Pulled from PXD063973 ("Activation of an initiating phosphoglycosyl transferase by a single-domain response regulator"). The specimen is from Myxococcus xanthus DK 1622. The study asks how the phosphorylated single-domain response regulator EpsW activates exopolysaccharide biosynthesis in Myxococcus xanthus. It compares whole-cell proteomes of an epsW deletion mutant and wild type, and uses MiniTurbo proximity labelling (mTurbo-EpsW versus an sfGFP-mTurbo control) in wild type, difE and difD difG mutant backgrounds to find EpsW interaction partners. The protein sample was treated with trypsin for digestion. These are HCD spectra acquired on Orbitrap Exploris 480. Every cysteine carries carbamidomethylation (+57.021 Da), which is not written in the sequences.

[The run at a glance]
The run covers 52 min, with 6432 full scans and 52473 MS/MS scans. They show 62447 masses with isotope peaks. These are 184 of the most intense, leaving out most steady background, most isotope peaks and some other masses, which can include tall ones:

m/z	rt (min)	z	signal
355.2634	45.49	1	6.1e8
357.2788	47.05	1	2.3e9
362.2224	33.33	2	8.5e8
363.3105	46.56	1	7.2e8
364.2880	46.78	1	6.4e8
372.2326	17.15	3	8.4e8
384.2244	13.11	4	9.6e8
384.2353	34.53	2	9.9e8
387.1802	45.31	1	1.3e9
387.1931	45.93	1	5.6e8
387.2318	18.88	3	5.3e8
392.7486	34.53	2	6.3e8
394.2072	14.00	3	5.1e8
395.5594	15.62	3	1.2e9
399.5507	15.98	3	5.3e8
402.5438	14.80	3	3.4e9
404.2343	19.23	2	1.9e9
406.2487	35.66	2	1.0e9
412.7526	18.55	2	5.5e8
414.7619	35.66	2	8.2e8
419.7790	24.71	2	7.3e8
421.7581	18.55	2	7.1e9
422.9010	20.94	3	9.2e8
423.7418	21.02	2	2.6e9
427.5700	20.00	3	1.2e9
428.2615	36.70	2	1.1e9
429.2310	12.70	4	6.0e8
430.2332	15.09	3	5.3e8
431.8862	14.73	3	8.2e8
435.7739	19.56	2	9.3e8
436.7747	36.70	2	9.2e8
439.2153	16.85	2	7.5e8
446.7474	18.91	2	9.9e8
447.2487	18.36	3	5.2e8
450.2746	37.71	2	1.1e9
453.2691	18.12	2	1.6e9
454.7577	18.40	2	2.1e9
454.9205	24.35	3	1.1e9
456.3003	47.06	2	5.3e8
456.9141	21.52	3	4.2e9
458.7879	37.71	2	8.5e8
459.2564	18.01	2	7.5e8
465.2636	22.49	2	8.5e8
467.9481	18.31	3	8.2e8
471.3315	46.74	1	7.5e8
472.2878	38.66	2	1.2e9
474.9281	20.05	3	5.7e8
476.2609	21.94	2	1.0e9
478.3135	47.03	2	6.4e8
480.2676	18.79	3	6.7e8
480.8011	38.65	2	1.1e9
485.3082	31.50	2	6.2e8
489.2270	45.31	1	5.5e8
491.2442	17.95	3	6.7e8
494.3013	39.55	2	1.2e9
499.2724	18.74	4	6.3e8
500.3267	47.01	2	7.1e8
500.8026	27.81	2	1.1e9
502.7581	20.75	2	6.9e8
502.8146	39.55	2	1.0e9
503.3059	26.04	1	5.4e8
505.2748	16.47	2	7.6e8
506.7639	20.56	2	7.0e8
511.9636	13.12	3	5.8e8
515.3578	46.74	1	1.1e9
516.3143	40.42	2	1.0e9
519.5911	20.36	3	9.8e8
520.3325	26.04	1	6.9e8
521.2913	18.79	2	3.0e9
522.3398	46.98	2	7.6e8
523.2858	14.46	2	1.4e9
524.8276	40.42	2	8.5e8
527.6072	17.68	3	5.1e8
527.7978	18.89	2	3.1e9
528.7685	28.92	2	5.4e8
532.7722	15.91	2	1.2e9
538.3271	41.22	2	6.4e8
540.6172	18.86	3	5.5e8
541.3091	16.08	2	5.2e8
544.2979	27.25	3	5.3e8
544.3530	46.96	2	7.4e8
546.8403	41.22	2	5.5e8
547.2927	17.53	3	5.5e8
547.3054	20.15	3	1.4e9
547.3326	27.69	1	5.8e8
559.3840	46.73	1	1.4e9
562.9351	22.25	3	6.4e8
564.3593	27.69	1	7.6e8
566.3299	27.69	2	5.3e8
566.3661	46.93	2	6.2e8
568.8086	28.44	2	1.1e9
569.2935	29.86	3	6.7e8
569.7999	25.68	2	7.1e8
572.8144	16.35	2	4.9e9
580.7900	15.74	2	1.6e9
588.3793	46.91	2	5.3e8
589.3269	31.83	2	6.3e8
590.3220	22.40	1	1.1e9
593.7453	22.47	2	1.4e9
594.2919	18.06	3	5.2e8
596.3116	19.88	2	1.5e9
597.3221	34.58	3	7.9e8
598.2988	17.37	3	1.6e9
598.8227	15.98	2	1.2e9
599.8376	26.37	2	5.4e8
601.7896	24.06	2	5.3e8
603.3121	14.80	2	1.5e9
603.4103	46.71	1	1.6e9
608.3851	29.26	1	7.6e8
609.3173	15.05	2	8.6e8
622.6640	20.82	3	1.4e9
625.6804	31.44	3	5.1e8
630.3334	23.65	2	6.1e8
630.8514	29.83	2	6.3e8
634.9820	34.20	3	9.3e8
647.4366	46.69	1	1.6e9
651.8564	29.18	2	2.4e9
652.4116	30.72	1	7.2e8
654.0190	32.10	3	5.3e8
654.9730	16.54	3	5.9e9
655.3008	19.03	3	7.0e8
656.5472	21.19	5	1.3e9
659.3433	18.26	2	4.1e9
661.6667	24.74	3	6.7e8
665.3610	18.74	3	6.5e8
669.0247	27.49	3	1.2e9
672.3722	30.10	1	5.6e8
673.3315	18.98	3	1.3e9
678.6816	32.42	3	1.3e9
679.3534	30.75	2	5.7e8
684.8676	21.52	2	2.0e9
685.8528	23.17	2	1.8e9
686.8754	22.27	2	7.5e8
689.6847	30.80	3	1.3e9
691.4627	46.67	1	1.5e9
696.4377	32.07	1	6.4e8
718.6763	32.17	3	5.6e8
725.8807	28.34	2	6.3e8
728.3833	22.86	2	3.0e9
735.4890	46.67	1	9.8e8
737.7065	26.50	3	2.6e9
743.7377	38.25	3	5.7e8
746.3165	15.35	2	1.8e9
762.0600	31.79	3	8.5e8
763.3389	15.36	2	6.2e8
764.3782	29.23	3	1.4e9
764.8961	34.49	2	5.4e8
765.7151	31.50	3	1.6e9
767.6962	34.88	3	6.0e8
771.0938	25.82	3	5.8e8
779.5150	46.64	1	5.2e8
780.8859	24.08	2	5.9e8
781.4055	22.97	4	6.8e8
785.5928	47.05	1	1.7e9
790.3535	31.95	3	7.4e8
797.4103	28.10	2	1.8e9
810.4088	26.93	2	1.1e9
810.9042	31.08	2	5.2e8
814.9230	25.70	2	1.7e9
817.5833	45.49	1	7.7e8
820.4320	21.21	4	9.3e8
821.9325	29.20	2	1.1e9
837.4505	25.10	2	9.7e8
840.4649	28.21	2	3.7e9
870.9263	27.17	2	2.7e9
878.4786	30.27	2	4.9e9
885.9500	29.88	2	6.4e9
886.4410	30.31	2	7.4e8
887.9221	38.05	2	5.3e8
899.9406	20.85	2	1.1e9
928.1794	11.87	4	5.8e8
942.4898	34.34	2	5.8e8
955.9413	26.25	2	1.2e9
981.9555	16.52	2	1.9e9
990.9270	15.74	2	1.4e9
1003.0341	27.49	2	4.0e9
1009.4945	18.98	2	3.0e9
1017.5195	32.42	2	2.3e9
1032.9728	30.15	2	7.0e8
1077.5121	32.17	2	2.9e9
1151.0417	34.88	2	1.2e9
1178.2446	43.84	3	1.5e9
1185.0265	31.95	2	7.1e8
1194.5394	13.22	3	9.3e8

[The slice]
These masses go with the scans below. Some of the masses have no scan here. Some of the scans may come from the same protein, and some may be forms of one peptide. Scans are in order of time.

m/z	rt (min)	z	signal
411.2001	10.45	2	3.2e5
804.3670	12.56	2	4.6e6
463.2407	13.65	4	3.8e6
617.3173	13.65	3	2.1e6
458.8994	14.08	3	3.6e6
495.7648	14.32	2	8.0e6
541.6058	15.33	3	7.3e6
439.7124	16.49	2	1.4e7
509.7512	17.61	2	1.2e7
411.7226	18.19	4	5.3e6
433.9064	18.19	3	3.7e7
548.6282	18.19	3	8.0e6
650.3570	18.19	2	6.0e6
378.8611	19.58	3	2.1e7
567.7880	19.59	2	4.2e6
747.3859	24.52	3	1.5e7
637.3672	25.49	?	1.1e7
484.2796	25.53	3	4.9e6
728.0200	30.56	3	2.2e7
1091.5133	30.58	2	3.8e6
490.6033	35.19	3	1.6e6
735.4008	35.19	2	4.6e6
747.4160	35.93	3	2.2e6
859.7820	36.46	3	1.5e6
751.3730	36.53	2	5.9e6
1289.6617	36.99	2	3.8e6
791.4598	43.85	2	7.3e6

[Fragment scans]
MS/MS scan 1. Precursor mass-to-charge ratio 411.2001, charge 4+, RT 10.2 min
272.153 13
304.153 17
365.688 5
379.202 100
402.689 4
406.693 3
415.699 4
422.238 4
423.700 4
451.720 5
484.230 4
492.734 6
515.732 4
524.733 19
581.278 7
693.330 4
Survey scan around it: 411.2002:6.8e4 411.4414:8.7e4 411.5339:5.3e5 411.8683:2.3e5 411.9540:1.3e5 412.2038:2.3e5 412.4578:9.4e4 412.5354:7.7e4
Candidates: no peptide assigned

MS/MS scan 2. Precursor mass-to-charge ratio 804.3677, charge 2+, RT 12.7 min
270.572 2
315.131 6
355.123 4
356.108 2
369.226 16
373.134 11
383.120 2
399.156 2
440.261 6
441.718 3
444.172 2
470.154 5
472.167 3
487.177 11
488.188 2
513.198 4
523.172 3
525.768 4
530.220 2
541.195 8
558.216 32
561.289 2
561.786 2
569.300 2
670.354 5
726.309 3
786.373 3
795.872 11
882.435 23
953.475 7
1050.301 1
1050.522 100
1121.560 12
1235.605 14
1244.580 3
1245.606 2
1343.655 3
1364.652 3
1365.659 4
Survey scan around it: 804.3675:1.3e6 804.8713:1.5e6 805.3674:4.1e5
Candidates: {"NEENAPAPDTEAPPR": 0.99}
Identified fragments: y3 (369.226), y4 (440.261), y5 (569.300), y6 (670.354), y8 (882.435), y8(2+) (441.718), y9 (953.475), y10 (1050.522), y10(2+) (525.768), y11 (1121.560), y11(2+) (561.289), y12 (1235.605), y13 (1364.652), b3 (373.134), b4 (487.177), b5 (558.216), b7 (726.309), b3-H2O (355.123), b3-NH3 (356.108), b4-NH3 (470.154), b5-NH3 (541.195), a5 (530.220), internal ENA (315.131), internal EENA (444.172), y11(2+)+i (561.786), y13+i (1365.659)

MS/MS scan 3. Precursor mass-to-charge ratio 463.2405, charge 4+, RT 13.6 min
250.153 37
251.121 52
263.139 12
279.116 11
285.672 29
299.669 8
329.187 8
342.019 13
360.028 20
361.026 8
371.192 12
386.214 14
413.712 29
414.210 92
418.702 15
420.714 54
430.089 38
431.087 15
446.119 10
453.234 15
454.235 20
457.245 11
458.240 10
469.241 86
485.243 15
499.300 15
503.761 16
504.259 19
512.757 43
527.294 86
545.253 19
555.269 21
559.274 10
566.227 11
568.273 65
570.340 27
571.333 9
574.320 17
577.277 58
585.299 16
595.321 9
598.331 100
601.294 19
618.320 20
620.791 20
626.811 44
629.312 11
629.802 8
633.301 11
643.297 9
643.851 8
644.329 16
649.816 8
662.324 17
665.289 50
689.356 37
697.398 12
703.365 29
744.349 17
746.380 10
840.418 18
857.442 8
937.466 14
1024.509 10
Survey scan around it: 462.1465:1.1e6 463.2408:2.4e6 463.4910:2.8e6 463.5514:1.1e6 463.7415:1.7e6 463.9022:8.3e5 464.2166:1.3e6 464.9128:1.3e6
Candidates: {"ARGELAVESPHEVEQAK": 0.99}
Identified fragments: y5 (574.320), y6 (703.365), y7 (840.418), y7(2+) (420.714), y8 (937.466), y8(2+) (469.241), y9 (1024.509), y9(2+) (512.757), y10(2+) (577.277), y11(2+) (626.811), y12(2+) (662.324), b4 (414.210), b5 (527.294), b6 (598.331), b6(2+) (299.669), b7 (697.398), b9(2+) (457.245), y3-NH3 (329.187), y10-H2O(2+) (568.273), b14-NH3(2+) (744.349), a4 (386.214), a5 (499.300), a6 (570.340), internal GELA (371.192)

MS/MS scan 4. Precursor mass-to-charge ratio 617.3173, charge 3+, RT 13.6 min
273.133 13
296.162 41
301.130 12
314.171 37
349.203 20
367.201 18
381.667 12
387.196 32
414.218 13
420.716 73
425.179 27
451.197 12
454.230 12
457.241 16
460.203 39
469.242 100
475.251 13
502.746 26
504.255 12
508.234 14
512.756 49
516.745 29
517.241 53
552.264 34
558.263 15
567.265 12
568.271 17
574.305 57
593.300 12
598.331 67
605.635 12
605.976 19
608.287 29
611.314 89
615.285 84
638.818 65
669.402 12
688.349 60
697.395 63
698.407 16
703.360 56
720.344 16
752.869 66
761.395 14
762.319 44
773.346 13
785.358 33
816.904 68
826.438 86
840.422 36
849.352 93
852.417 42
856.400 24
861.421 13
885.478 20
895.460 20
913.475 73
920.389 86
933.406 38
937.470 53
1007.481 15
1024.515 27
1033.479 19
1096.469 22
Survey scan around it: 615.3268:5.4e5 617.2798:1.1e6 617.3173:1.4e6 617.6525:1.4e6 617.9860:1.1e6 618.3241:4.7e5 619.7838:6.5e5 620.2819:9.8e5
Same neutral mass as scan 3, in a different charge state and at about the same time. Recurring here: that scan's b9(2+), y6, y7, y7(2+), y8, y8(2+), y9 and y9(2+).
Candidates: {"ARGELAVESPHEVEQAK": 0.99}
Identified fragments: y4 (475.251), y6 (703.360), y7 (840.422), y7(2+) (420.716), y8 (937.470), y8(2+) (469.242), y9 (1024.515), y9(2+) (512.756), b6 (598.331), b7 (697.395), b7(2+) (349.203), b8 (826.438), b9 (913.475), b9(2+) (457.241), b11(2+) (574.305), b12(2+) (638.818), b13(2+) (688.349), b14(2+) (752.869), b15(2+) (816.904), b16(2+) (852.417), y9-NH3 (1007.481), y10-H2O(2+) (568.271), b9-H2O (895.460), a7 (669.402), a9 (885.478), precursor-H2O(3+) (611.314), internal ESPH (451.197)
Probably mixed in: EALASM[+15.9949]GGNPDR [z=2] - b3 (314.171), y3 (387.196), y5 (558.263), y6 (615.285), y7 (762.319), y8 (849.352), y9 (920.389), y10 (1033.479)

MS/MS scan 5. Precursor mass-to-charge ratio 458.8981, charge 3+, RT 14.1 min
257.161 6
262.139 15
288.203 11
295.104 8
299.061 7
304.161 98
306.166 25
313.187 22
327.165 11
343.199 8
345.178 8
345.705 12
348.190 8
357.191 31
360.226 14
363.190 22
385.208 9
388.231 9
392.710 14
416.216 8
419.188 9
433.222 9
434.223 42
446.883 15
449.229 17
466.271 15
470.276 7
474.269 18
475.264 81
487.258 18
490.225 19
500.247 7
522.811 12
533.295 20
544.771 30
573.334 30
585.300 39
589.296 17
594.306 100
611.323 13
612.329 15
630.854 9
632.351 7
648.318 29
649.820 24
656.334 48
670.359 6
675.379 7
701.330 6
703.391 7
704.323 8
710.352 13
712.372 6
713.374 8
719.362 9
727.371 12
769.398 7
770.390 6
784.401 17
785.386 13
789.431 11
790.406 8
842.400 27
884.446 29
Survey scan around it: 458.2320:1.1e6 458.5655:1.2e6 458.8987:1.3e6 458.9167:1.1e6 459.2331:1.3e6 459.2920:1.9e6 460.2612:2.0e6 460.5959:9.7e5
Candidates: {"ARLEDAADVATDK": 0.99}
Identified fragments: y2 (262.139), y3 (363.190), y4 (434.223), y5 (533.295), y6 (648.318), y7 (719.362), y8 (790.406), b4 (470.276), b5 (585.300), b6 (656.334), b7 (727.371), b8 (842.400), y3-H2O (345.178), y4-H2O (416.216), b7-NH3 (710.352)
Probably mixed in: GQVNRIDVADER [z=3] - y2 (304.161), y3 (419.188), y4 (490.225), y5 (589.296), y6 (704.323)

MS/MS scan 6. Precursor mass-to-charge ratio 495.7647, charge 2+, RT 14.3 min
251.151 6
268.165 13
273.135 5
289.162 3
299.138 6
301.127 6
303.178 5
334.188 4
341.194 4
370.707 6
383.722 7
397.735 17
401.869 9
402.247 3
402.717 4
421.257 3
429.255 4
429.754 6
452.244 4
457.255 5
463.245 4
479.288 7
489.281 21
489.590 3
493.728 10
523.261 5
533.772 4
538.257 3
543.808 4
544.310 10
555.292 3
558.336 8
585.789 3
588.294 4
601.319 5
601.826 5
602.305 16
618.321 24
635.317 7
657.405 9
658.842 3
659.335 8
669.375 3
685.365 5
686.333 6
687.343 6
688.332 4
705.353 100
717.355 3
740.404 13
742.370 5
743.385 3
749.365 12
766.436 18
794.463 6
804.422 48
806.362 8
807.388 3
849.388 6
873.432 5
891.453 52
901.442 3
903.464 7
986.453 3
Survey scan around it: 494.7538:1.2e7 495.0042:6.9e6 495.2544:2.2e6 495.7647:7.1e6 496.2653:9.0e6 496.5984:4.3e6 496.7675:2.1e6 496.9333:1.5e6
Candidates: {"VSVSESLNR": 0.99}
Identified fragments: y2 (289.162), y3 (402.247), y4 (489.281), y5 (618.321), y6 (705.353), y7 (804.422), y7(2+) (402.717), y8 (891.453), y6-H2O (687.343), y6-NH3 (688.332), b3-H2O (268.165)

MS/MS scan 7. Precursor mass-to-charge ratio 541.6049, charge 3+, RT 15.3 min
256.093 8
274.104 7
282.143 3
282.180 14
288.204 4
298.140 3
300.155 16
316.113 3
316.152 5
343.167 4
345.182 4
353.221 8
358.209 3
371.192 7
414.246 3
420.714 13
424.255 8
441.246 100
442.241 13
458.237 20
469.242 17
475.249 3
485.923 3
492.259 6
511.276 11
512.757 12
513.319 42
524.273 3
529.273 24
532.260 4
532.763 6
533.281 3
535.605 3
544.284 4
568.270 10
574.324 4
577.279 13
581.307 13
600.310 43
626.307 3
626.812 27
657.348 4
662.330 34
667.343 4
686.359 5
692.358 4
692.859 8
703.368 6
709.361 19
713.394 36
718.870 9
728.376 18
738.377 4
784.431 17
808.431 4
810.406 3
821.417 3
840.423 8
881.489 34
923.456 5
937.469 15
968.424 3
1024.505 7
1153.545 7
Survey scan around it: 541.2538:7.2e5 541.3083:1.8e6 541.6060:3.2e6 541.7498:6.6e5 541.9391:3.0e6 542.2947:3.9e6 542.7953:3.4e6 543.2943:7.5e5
Relative to scan 4, this peptide measures about 227.14 Da lighter. The peaks in common include scan 4's y4, y6, y7, y7(2+), y8, y8(2+), y9 and y9(2+). Shifted by that mass: scan 4's b6 to 371.192 (b4 here).
Candidates: {"GELAVESPHEVEQAK": 0.99}
Identified fragments: y4 (475.249), y5 (574.324), y6 (703.368), y7 (840.423), y7(2+) (420.714), y8 (937.469), y8(2+) (469.242), y9 (1024.505), y9(2+) (512.757), y10 (1153.545), y10(2+) (577.279), y11(2+) (626.812), y12(2+) (662.330), y13(2+) (718.870), b3 (300.155), b4 (371.192), y10-H2O(2+) (568.270), b3-H2O (282.143), precursor-H2O(3+) (535.605), internal VES-H2O (298.140), internal VES (316.152)
Probably mixed in: TTPALAAPEGR [z=2] - y4 (458.237), y5 (529.273), y6 (600.310), y7 (713.394), y8 (784.431), y9 (881.489)

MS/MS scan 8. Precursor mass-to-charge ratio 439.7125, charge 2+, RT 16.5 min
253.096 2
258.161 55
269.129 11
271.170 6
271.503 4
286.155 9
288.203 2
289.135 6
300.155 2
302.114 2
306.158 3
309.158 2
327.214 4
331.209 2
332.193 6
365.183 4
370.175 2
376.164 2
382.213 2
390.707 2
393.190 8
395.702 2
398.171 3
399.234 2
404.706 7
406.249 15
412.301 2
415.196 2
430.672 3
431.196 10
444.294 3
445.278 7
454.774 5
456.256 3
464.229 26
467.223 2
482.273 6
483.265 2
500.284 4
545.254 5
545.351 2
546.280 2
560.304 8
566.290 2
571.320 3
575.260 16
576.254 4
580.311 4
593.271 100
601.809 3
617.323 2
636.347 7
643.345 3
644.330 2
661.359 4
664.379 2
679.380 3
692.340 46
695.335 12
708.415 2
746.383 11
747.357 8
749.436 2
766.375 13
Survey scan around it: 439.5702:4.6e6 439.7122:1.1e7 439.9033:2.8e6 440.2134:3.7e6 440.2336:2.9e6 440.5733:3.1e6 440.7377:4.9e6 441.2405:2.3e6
Candidates: {"WVEASMR": 0.99}
Identified fragments: y2 (306.158), y3 (393.190), y4 (464.229), y5 (593.271), y6 (692.340), b2 (286.155), b3 (415.196), y2-NH3 (289.135), y3-NH3 (376.164), y5-H2O (575.260), a2 (258.161), precursor-NH3(2+) (431.196), internal VEA (300.155)
Probably mixed in: KAAQTAWDLGQK [z=3] - y3 (332.193), b4 (399.234), y4 (445.278), b5 (500.284), y5 (560.304), b6 (571.320), y6 (746.383)

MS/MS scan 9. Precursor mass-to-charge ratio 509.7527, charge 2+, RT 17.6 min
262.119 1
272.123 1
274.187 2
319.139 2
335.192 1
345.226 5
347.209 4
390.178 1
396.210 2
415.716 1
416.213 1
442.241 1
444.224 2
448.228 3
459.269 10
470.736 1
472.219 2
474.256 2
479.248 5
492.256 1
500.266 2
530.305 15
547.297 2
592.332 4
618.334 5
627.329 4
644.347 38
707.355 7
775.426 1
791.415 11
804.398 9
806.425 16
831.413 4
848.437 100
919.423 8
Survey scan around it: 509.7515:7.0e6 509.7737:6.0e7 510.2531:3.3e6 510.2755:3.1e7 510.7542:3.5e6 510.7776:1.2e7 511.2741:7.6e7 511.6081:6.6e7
Candidates: {"VDGEAVWSR": 0.90}
Identified fragments: y3 (448.228), y4 (547.297), y5 (618.334), y7 (804.398), y8 (919.423), b3 (272.123)
Probably mixed in: AVGFNANAVR [z=2] - y2 (274.187), y3 (345.226), y4 (459.269), y5 (530.305), y6 (644.347), y7 (791.415), y8 (848.437)

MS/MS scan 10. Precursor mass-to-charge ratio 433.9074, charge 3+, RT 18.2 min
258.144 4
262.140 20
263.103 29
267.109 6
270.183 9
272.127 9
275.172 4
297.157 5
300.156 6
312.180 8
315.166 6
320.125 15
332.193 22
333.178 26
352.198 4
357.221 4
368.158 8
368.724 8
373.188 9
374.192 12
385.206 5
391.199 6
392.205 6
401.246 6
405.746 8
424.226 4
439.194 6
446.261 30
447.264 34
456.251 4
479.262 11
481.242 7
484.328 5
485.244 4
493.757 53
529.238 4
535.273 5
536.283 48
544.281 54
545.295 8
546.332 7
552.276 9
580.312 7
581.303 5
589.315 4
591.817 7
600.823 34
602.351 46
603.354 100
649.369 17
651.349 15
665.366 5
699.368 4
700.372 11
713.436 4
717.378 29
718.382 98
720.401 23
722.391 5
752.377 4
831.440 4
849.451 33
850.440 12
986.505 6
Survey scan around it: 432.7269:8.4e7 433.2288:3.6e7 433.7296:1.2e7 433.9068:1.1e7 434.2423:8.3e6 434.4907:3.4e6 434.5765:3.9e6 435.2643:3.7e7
Candidates: {"VLTHEALGFGQK": 0.99}
Identified fragments: y2 (275.172), y3 (332.193), y4 (479.262), y5 (536.283), y6 (649.369), y7 (720.401), y8 (849.451), y9 (986.505), y9(2+) (493.757), y10(2+) (544.281), y11(2+) (600.823), b5 (580.312), b6 (651.349), y2-NH3 (258.144), y3-NH3 (315.166), y8-H2O (831.440), y9-NH3(2+) (485.244), y10-H2O(2+) (535.273), y11-H2O(2+) (591.817), internal LTH (352.198), internal THE (368.158), internal THEA (439.194), internal LTHE (481.242)

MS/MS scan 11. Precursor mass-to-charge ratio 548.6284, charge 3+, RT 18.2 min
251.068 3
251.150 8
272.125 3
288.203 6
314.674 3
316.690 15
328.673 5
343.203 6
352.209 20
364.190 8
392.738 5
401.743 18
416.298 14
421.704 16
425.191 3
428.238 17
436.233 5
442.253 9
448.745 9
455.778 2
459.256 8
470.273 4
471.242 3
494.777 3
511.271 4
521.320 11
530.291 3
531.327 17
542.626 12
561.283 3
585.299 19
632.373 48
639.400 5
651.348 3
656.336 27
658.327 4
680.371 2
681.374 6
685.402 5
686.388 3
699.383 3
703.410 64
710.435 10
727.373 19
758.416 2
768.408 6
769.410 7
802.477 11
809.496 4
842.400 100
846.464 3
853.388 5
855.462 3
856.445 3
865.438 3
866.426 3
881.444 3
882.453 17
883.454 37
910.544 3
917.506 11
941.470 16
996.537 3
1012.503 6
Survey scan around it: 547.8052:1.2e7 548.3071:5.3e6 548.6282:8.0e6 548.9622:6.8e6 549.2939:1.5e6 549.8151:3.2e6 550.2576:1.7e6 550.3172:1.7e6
Compared with scan 5, the neutral mass is about 269.19 Da heavier. Recurring here: that scan's b4, b5, b6, b7 and b8. Moved by the same mass: scan 5's y2 to 531.327 (y4 here), y3 to 632.373 (y5 here), y4 to 703.410 (y6 here), y5 to 802.477 (y7 here), y6 to 917.506 (y8 here).
Candidates: {"ARLEDAADVATDKLR": 0.99}
Identified fragments: y2 (288.203), y3 (416.298), y4 (531.327), y5 (632.373), y5(2+) (316.690), y6 (703.410), y6(2+) (352.209), y7 (802.477), y7(2+) (401.743), y8 (917.506), y8(2+) (459.256), y9(2+) (494.777), y10(2+) (530.291), b4 (470.273), b5 (585.299), b6 (656.336), b6(2+) (328.673), b7 (727.373), b7(2+) (364.190), b8 (842.400), b8(2+) (421.704), b9 (941.470), b9(2+) (471.242), b10 (1012.503), y6-H2O (685.402), y6-NH3 (686.388), y6-H2O(2+) (343.203), y7-H2O(2+) (392.738), a7 (699.383), precursor-H2O(3+) (542.626)

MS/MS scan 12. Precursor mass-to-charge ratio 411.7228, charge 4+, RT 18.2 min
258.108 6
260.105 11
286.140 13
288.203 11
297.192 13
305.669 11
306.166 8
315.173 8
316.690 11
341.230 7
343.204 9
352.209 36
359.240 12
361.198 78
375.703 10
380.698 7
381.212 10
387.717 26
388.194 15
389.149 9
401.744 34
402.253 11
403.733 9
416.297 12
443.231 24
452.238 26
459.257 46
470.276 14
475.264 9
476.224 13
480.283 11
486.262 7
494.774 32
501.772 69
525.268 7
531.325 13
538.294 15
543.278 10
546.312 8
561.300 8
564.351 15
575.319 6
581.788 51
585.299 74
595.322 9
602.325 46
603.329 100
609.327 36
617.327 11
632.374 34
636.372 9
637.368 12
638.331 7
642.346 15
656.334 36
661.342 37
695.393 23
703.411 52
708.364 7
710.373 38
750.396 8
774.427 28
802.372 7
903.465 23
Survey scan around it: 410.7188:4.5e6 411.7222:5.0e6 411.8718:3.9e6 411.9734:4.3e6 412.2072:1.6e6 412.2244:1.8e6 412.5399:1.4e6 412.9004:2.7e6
Same neutral mass as scan 11, at another charge and at about the same time. Shared peaks include scan 11's y4, y5, y5(2+), y6, y6(2+), y7(2+), y8(2+) and y9(2+).
Candidates: {"ARLEDAADVATDKLR": 0.99}
Identified fragments: y2 (288.203), y3 (416.297), y4 (531.325), y5 (632.374), y5(2+) (316.690), y6 (703.411), y6(2+) (352.209), y7(2+) (401.744), y8(2+) (459.257), y9(2+) (494.774), b3 (341.230), b4 (470.276), b5 (585.299), b6 (656.334), y6-H2O(2+) (343.204), y9-NH3(2+) (486.262), b6-H2O (638.331), internal DAA (258.108), internal ADV (286.140)
Probably mixed in: ACVELGKDWR [z=3] - y2 (361.198), y3 (476.224), y5 (661.342), y6 (774.427), y7 (903.465)

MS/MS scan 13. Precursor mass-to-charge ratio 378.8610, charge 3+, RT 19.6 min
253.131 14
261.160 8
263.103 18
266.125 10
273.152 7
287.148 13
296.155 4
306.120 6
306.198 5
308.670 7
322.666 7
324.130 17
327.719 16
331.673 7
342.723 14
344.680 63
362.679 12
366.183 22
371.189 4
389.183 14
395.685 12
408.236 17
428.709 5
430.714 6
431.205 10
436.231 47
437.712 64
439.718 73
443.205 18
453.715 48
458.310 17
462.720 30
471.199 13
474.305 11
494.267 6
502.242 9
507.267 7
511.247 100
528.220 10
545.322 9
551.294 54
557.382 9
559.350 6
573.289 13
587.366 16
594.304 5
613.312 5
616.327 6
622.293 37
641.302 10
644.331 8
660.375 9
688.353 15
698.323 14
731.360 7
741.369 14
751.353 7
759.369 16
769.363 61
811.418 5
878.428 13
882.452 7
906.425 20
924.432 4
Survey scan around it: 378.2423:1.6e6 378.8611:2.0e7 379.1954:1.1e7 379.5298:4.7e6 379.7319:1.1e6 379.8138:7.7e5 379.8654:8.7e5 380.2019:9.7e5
Candidates: {"LFDAHGLGAHP": 0.99}
Identified fragments: y2 (253.131), y6 (551.294), y7 (688.353), y7(2+) (344.680), y9(2+) (437.712), y10(2+) (511.247), b2 (261.160), b6 (641.302), b8 (811.418), b9 (882.452), y9-H2O(2+) (428.709), y10-H2O(2+) (502.242), a6 (613.312), internal AHG (266.125), internal DAH (324.130), internal FDAH (471.199)

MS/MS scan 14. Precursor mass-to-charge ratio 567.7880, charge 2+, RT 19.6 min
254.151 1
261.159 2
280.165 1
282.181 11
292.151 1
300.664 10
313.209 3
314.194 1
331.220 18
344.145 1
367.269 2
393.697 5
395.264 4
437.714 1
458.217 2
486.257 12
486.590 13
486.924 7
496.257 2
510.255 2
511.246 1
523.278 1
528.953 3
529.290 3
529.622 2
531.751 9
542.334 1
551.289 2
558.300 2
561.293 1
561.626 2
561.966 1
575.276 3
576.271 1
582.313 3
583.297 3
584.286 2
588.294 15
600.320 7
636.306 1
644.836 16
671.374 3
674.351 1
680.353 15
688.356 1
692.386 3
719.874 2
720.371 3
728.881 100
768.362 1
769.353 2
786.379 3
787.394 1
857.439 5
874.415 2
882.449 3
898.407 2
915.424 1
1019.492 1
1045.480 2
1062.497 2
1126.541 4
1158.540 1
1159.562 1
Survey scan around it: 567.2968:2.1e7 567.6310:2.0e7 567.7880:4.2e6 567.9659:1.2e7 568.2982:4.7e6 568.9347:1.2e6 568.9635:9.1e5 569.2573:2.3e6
The same neutral mass as scan 13, in a different charge state and at about the same time. Shared peaks include scan 13's b2, b9, y6, y7, y9(2+) and y10(2+).
Candidates: {"LFDAHGLGAHP": 0.75}
Identified fragments: y6 (551.289), y7 (688.356), y9 (874.415), y9(2+) (437.714), y10(2+) (511.246), b2 (261.159), b5 (584.286), b9 (882.449), b10 (1019.492), b10(2+) (510.255)

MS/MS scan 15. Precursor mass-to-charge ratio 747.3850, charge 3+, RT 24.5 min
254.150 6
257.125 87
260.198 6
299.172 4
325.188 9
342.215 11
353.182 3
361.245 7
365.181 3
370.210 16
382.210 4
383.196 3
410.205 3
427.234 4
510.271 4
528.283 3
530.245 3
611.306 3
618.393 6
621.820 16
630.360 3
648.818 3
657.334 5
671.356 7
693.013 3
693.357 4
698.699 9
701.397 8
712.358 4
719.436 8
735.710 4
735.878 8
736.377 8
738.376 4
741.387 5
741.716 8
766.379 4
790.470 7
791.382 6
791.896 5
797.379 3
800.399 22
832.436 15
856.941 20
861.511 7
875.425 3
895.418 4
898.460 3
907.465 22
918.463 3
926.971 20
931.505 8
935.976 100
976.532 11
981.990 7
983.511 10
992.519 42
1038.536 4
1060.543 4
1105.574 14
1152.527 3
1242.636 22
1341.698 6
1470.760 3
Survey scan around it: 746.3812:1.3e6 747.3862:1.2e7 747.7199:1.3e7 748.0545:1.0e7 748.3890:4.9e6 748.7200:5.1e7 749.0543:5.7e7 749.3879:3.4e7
Candidates: {"AGQLGTIEEVHEDAATGSLTIK": 0.99}
Identified fragments: y2 (260.198), y3 (361.245), y7 (719.436), y8 (790.470), y9 (861.511), y10 (976.532), y11 (1105.574), y12 (1242.636), y12(2+) (621.820), y13 (1341.698), y13(2+) (671.356), y14 (1470.760), y14(2+) (735.878), y15(2+) (800.399), y16(2+) (856.941), y17(2+) (907.465), y18(2+) (935.976), y19(2+) (992.519), b3 (257.125), b4 (370.210), b5 (427.234), b6 (528.283), y17-H2O(2+) (898.460), y18-H2O(2+) (926.971), y19-H2O(2+) (983.511), b4-NH3 (353.182), b5-NH3 (410.205), b6-H2O (510.271), a4 (342.215), precursor-H2O(3+) (741.387), precursor-NH3(3+) (741.716), internal GQL (299.172), y14(2+)+i (736.377)

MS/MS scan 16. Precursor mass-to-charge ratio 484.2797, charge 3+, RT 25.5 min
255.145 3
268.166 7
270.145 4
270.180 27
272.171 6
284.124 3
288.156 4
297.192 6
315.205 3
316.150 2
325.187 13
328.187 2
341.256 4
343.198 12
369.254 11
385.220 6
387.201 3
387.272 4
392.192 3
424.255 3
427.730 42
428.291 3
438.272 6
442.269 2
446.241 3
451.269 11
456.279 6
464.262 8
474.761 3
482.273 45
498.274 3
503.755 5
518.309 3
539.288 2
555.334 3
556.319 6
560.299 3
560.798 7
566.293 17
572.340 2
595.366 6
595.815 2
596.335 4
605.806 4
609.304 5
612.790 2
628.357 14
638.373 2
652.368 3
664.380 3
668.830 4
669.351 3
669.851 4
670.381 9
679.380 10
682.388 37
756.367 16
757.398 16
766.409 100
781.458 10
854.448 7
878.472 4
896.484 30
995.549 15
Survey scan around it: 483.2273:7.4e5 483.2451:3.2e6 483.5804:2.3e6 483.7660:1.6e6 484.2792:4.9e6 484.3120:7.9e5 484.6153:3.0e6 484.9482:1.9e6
Candidates: {"LGATLVDVSLPHTK": 0.99}
Identified fragments: y3 (385.220), y4 (482.273), y6 (682.388), y7 (781.458), y8 (896.484), y9 (995.549), b4 (343.198), b5 (456.279), b7 (670.381), y4-H2O (464.262), y6-H2O (664.380), y8-H2O (878.472), y11-H2O(2+) (596.335), b4-H2O (325.187), b5-H2O (438.272), b7-H2O (652.368), a4 (315.205), internal LVD (328.187)
Probably mixed in: SISLDLYR [z=2] - b3 (288.156), y3 (451.269), y4 (566.293), y5 (679.380), y6 (766.409)

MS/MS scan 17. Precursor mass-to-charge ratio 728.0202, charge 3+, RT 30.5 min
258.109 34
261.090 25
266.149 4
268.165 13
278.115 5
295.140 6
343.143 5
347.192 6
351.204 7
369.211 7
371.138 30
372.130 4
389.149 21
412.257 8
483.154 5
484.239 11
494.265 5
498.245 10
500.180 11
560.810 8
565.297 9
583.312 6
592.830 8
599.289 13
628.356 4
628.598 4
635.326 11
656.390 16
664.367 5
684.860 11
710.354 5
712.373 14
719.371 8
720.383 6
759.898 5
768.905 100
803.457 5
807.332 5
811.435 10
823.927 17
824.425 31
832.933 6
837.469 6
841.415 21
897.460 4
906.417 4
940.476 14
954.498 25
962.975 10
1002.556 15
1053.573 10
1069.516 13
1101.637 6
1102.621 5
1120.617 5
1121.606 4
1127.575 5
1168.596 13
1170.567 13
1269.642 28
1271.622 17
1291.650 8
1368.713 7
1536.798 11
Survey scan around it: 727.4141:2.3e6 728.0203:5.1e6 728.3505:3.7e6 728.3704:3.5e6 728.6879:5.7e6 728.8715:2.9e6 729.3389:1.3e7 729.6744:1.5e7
Candidates: {"EQMEQPAVTDVLELTHDAR": 0.99}
Identified fragments: y4 (498.245), y5 (599.289), y6 (712.373), y7 (841.415), y8 (954.498), y9 (1053.573), y10 (1168.596), y11 (1269.642), y11(2+) (635.326), y12 (1368.713), y12(2+) (684.860), y13(2+) (720.383), y14 (1536.798), y14(2+) (768.905), y15(2+) (832.933), y16(2+) (897.460), y17(2+) (962.975), b2 (258.109), b3 (389.149), y14-H2O(2+) (759.898), y15-H2O(2+) (823.927), y15-NH3(2+) (824.425), b3-H2O (371.138), b4-H2O (500.180), internal ME (261.090), internal PAV (268.165), internal PAVT (369.211), internal PAVTD (484.239), internal PAVTDV (583.312)
Probably mixed in: ALTTEEFVAFAEK [z=2] - y3 (347.192), y4 (494.265), y5 (565.297), y6 (664.367), y7 (811.435), y8 (940.476), y9 (1069.516), y10 (1170.567), y11 (1271.622)

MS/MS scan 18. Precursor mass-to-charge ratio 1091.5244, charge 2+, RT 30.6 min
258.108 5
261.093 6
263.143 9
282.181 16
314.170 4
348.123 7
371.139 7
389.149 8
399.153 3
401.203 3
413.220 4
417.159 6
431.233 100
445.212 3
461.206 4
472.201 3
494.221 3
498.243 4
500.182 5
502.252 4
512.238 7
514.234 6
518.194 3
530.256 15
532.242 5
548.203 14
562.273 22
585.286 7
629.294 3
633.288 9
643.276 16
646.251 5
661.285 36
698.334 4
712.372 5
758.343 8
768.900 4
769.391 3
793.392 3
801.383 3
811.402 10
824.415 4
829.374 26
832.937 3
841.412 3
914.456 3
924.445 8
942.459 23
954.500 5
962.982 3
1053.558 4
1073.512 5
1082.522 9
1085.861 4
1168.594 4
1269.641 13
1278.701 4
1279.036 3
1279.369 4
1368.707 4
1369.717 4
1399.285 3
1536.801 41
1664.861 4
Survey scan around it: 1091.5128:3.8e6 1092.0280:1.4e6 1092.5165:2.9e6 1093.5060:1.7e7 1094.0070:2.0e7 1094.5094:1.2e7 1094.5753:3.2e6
Same neutral mass as scan 17, in a different charge state and at about the same time. Shared peaks include scan 17's y9, y10, y11, y12, y14, y14(2+), y15(2+) and y17(2+).
Candidates: {"EQMEQPAVTDVLELTHDAR": 0.99}
Identified fragments: y4 (498.243), y6 (712.372), y7 (841.412), y8 (954.500), y9 (1053.558), y10 (1168.594), y11 (1269.641), y12 (1368.707), y14 (1536.801), y14(2+) (768.900), y15 (1664.861), y15(2+) (832.937), y17(2+) (962.982), b2 (258.108), b3 (389.149), b4 (518.194), b5 (646.251), y15-NH3(2+) (824.415), b3-H2O (371.139), b4-H2O (500.182), precursor-H2O(2+) (1082.522), y12+i (1369.717)

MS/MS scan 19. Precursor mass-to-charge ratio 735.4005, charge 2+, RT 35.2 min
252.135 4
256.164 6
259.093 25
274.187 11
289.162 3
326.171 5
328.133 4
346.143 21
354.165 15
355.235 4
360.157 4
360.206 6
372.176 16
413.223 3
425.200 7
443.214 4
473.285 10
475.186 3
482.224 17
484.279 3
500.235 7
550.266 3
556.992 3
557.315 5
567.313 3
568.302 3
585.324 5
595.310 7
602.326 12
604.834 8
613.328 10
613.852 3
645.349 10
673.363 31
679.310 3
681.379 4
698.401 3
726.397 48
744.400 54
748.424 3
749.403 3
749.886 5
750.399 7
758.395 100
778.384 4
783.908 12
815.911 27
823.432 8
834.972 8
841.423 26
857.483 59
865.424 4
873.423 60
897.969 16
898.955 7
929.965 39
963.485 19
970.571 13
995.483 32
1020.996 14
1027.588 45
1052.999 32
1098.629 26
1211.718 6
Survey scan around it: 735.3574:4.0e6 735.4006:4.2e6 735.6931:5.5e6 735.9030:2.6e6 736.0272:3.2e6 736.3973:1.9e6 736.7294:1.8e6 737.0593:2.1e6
Candidates: {"EELAGLLAAELANR": 0.99}
Identified fragments: y2 (289.162), y4 (473.285), y5 (602.326), y6 (673.363), y7 (744.400), y8 (857.483), y9 (970.571), y10 (1027.588), y11 (1098.629), y12 (1211.718), b2 (259.093), b3 (372.176), b4 (443.214), b5 (500.235), b7 (726.397), b3-H2O (354.165), b4-H2O (425.200), b5-H2O (482.224), b6-H2O (595.310), internal LAA (256.164), internal LAGL (355.235)

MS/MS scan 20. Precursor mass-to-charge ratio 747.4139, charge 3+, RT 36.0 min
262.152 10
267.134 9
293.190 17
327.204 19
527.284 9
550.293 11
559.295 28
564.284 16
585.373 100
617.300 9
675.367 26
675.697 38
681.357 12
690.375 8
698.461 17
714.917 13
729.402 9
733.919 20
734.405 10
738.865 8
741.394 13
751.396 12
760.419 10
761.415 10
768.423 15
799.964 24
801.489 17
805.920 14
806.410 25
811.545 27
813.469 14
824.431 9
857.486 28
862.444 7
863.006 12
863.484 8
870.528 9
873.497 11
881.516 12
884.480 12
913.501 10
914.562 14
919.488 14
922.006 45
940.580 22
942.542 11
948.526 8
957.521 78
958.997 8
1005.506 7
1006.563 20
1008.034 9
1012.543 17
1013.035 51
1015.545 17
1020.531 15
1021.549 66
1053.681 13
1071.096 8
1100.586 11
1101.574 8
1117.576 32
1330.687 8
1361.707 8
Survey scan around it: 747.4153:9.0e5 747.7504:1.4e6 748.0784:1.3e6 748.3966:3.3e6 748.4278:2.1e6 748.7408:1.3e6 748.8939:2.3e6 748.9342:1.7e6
Candidates: {"VVQAEDGLCSKLELLPLLSR": 0.99}
Identified fragments: y2 (262.152), y5 (585.373), y5(2+) (293.190), y6 (698.461), y7 (811.545), y8 (940.580), y9 (1053.681), y12(2+) (714.917), y14(2+) (799.964), y15(2+) (857.486), y16(2+) (922.006), y17(2+) (957.521), y18(2+) (1021.549), y19(2+) (1071.096), b3 (327.204), b5 (527.284), y16-NH3(2+) (913.501), y17-H2O(2+) (948.526), y18-H2O(2+) (1012.543), y18-NH3(2+) (1013.035)

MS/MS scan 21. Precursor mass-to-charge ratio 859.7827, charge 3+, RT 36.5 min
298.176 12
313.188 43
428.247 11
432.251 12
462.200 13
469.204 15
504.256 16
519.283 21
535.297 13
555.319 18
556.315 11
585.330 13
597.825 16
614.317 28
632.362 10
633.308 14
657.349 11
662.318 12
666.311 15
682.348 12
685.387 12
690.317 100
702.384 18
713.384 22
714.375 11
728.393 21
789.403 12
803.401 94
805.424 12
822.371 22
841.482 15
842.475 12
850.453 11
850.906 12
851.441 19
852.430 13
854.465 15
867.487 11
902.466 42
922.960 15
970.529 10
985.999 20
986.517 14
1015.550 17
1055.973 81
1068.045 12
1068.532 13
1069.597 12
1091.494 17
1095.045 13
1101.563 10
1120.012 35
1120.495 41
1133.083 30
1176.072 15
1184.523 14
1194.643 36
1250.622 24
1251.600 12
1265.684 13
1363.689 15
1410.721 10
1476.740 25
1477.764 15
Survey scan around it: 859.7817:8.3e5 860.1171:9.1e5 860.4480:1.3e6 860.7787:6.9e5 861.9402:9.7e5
Candidates: {"NVVPGTSLVFSPSYNLVLGENGTGR": 0.90}
Identified fragments: y5 (504.256), y7 (690.317), y8 (803.401), y9 (902.466), y10 (1015.550), y14 (1476.740), y22(2+) (1133.083), b3 (313.188), b9 (867.487), b9-NH3 (850.453), internal PSYN (462.200)

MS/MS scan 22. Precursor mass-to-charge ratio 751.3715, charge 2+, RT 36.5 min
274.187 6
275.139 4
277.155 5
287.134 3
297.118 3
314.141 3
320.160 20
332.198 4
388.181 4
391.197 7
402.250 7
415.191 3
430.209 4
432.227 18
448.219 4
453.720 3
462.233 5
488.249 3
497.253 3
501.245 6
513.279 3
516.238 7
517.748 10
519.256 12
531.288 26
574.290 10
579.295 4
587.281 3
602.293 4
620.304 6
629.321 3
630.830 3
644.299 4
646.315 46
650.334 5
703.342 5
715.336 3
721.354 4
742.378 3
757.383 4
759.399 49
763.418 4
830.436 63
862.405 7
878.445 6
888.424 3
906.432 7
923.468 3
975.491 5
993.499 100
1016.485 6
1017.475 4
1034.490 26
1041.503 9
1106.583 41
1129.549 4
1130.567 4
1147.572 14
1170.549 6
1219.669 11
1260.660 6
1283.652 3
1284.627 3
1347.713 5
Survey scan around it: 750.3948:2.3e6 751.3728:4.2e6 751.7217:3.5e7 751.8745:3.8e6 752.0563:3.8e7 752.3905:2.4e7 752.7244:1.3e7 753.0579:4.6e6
Candidates: {"FALEYDLAFPGMK": 0.90}
Identified fragments: y4 (432.227), y5 (579.295), y6 (650.334), y7 (763.418), y8 (878.445), y9 (1041.503), y10 (1170.549), y11 (1283.652), b3 (332.198), precursor-H2O(2+) (742.378)

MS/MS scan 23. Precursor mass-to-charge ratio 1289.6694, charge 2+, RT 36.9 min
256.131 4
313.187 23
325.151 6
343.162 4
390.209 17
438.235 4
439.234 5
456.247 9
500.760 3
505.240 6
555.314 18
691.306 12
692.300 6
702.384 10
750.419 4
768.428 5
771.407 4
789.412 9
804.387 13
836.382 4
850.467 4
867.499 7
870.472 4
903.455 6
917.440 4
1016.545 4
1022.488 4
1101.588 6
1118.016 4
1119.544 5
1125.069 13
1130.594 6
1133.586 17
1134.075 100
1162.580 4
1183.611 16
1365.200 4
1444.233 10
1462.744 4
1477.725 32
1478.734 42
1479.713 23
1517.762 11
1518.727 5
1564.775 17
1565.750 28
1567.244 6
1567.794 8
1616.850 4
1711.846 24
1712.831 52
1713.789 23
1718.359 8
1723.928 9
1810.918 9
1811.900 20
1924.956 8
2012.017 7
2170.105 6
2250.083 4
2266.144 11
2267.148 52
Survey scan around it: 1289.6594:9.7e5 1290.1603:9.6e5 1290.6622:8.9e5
Against scan 21, this peptide measures about 1.00 Da heavier. Recurring here: scan 21's b3 and b9. Shifted by that mass: that scan's y7 to 691.306, y8 to 804.387, y9 to 903.455, y10 to 1016.545, y14 to 1477.725.
Candidates: {"NVVPGTSLVFSPSYNLVLGEN[+0.9840]GTGR": 0.90}
Identified fragments: y4 (390.209), y5 (505.240), y7 (691.306), y8 (804.387), y9 (903.455), y10 (1016.545), y11 (1130.594), y14 (1477.725), y15 (1564.775), y16 (1711.846), y17 (1810.918), y22 (2266.144), y22(2+) (1133.586), b3 (313.187), b8 (768.428), b9 (867.499), b11 (1101.588), y22-NH3(2+) (1125.069), b8-H2O (750.419), b9-NH3 (850.467), internal PGT (256.131), internal PGTS (343.162), internal PGTSL (456.247), internal PGTSLV (555.314), y14+i (1478.734)

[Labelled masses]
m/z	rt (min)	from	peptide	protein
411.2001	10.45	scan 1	no label	-
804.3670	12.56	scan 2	NEENAPAPDTEAPPR	Uncharacterized protein (Q1CZ44)
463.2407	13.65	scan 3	ARGELAVESPHEVEQAK	FtsH ternary system domain-containing protein (Q1D8B3)
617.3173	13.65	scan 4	ARGELAVESPHEVEQAK	FtsH ternary system domain-containing protein (Q1D8B3)
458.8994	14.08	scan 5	ARLEDAADVATDK	FtsH ternary system domain-containing protein (Q1D8B3)
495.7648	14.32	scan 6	VSVSESLNR	FtsH ternary system domain-containing protein (Q1D8B3)
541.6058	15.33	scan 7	GELAVESPHEVEQAK	FtsH ternary system domain-containing protein (Q1D8B3)
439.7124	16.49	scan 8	WVEASMR	Uncharacterized protein (Q1CZ44)
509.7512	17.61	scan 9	VDGEAVWSR	Uncharacterized protein (Q1CZ44)
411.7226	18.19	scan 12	ARLEDAADVATDKLR	FtsH ternary system domain-containing protein (Q1D8B3)
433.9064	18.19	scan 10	VLTHEALGFGQK	Uncharacterized protein (Q1CZ44)
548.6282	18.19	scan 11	ARLEDAADVATDKLR	FtsH ternary system domain-containing protein (Q1D8B3)
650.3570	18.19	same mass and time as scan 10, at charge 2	VLTHEALGFGQK	Uncharacterized protein (Q1CZ44)
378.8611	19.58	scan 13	LFDAHGLGAHP	Uncharacterized protein (Q1CZ44)
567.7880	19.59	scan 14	LFDAHGLGAHP (uncertain)	Uncharacterized protein (Q1CZ44), if the peptide is right
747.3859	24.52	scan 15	AGQLGTIEEVHEDAATGSLTIK	FtsH ternary system domain-containing protein (Q1D8B3)
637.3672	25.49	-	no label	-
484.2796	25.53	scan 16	LGATLVDVSLPHTK	gatA
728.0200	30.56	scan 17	EQMEQPAVTDVLELTHDAR	Uncharacterized protein (Q1CZ44)
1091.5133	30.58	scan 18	EQMEQPAVTDVLELTHDAR	Uncharacterized protein (Q1CZ44)
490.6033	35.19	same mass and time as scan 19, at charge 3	EELAGLLAAELANR	FtsH ternary system domain-containing protein (Q1D8B3)
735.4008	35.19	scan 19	EELAGLLAAELANR	FtsH ternary system domain-containing protein (Q1D8B3)
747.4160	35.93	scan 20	VVQAEDGLCSKLELLPLLSR	FtsH ternary system domain-containing protein (Q1D8B3)
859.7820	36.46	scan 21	NVVPGTSLVFSPSYNLVLGENGTGR	Uncharacterized protein (Q1CZ44)
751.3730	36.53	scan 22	FALEYDLAFPGMK	Uncharacterized protein (Q1CZ44)
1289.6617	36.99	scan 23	NVVPGTSLVFSPSYNLVLGEN[+0.9840]GTGR	Uncharacterized protein (Q1CZ44)
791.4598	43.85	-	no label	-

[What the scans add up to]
- Scans 2, 8, 9, 10, 13, 17, 18, 21, 22 and 23: 8 peptides of Uncharacterized protein (MXAN_6198, Q1CZ44). These scans cover residues 54-78, 101-113, 120-134, 181-189, 276-294, 345-356, 385-391 and 450-460 of its 471 residues. Scan 14 may belong here too.
- Scans 3, 4, 5, 6, 7, 11, 12, 15, 19 and 20: 8 peptides of FtsH ternary system domain-containing protein (MXAN_2899, Q1D8B3). These scans cover residues 7-49, 91-107, 116-130 and 164-185 of its 188 residues.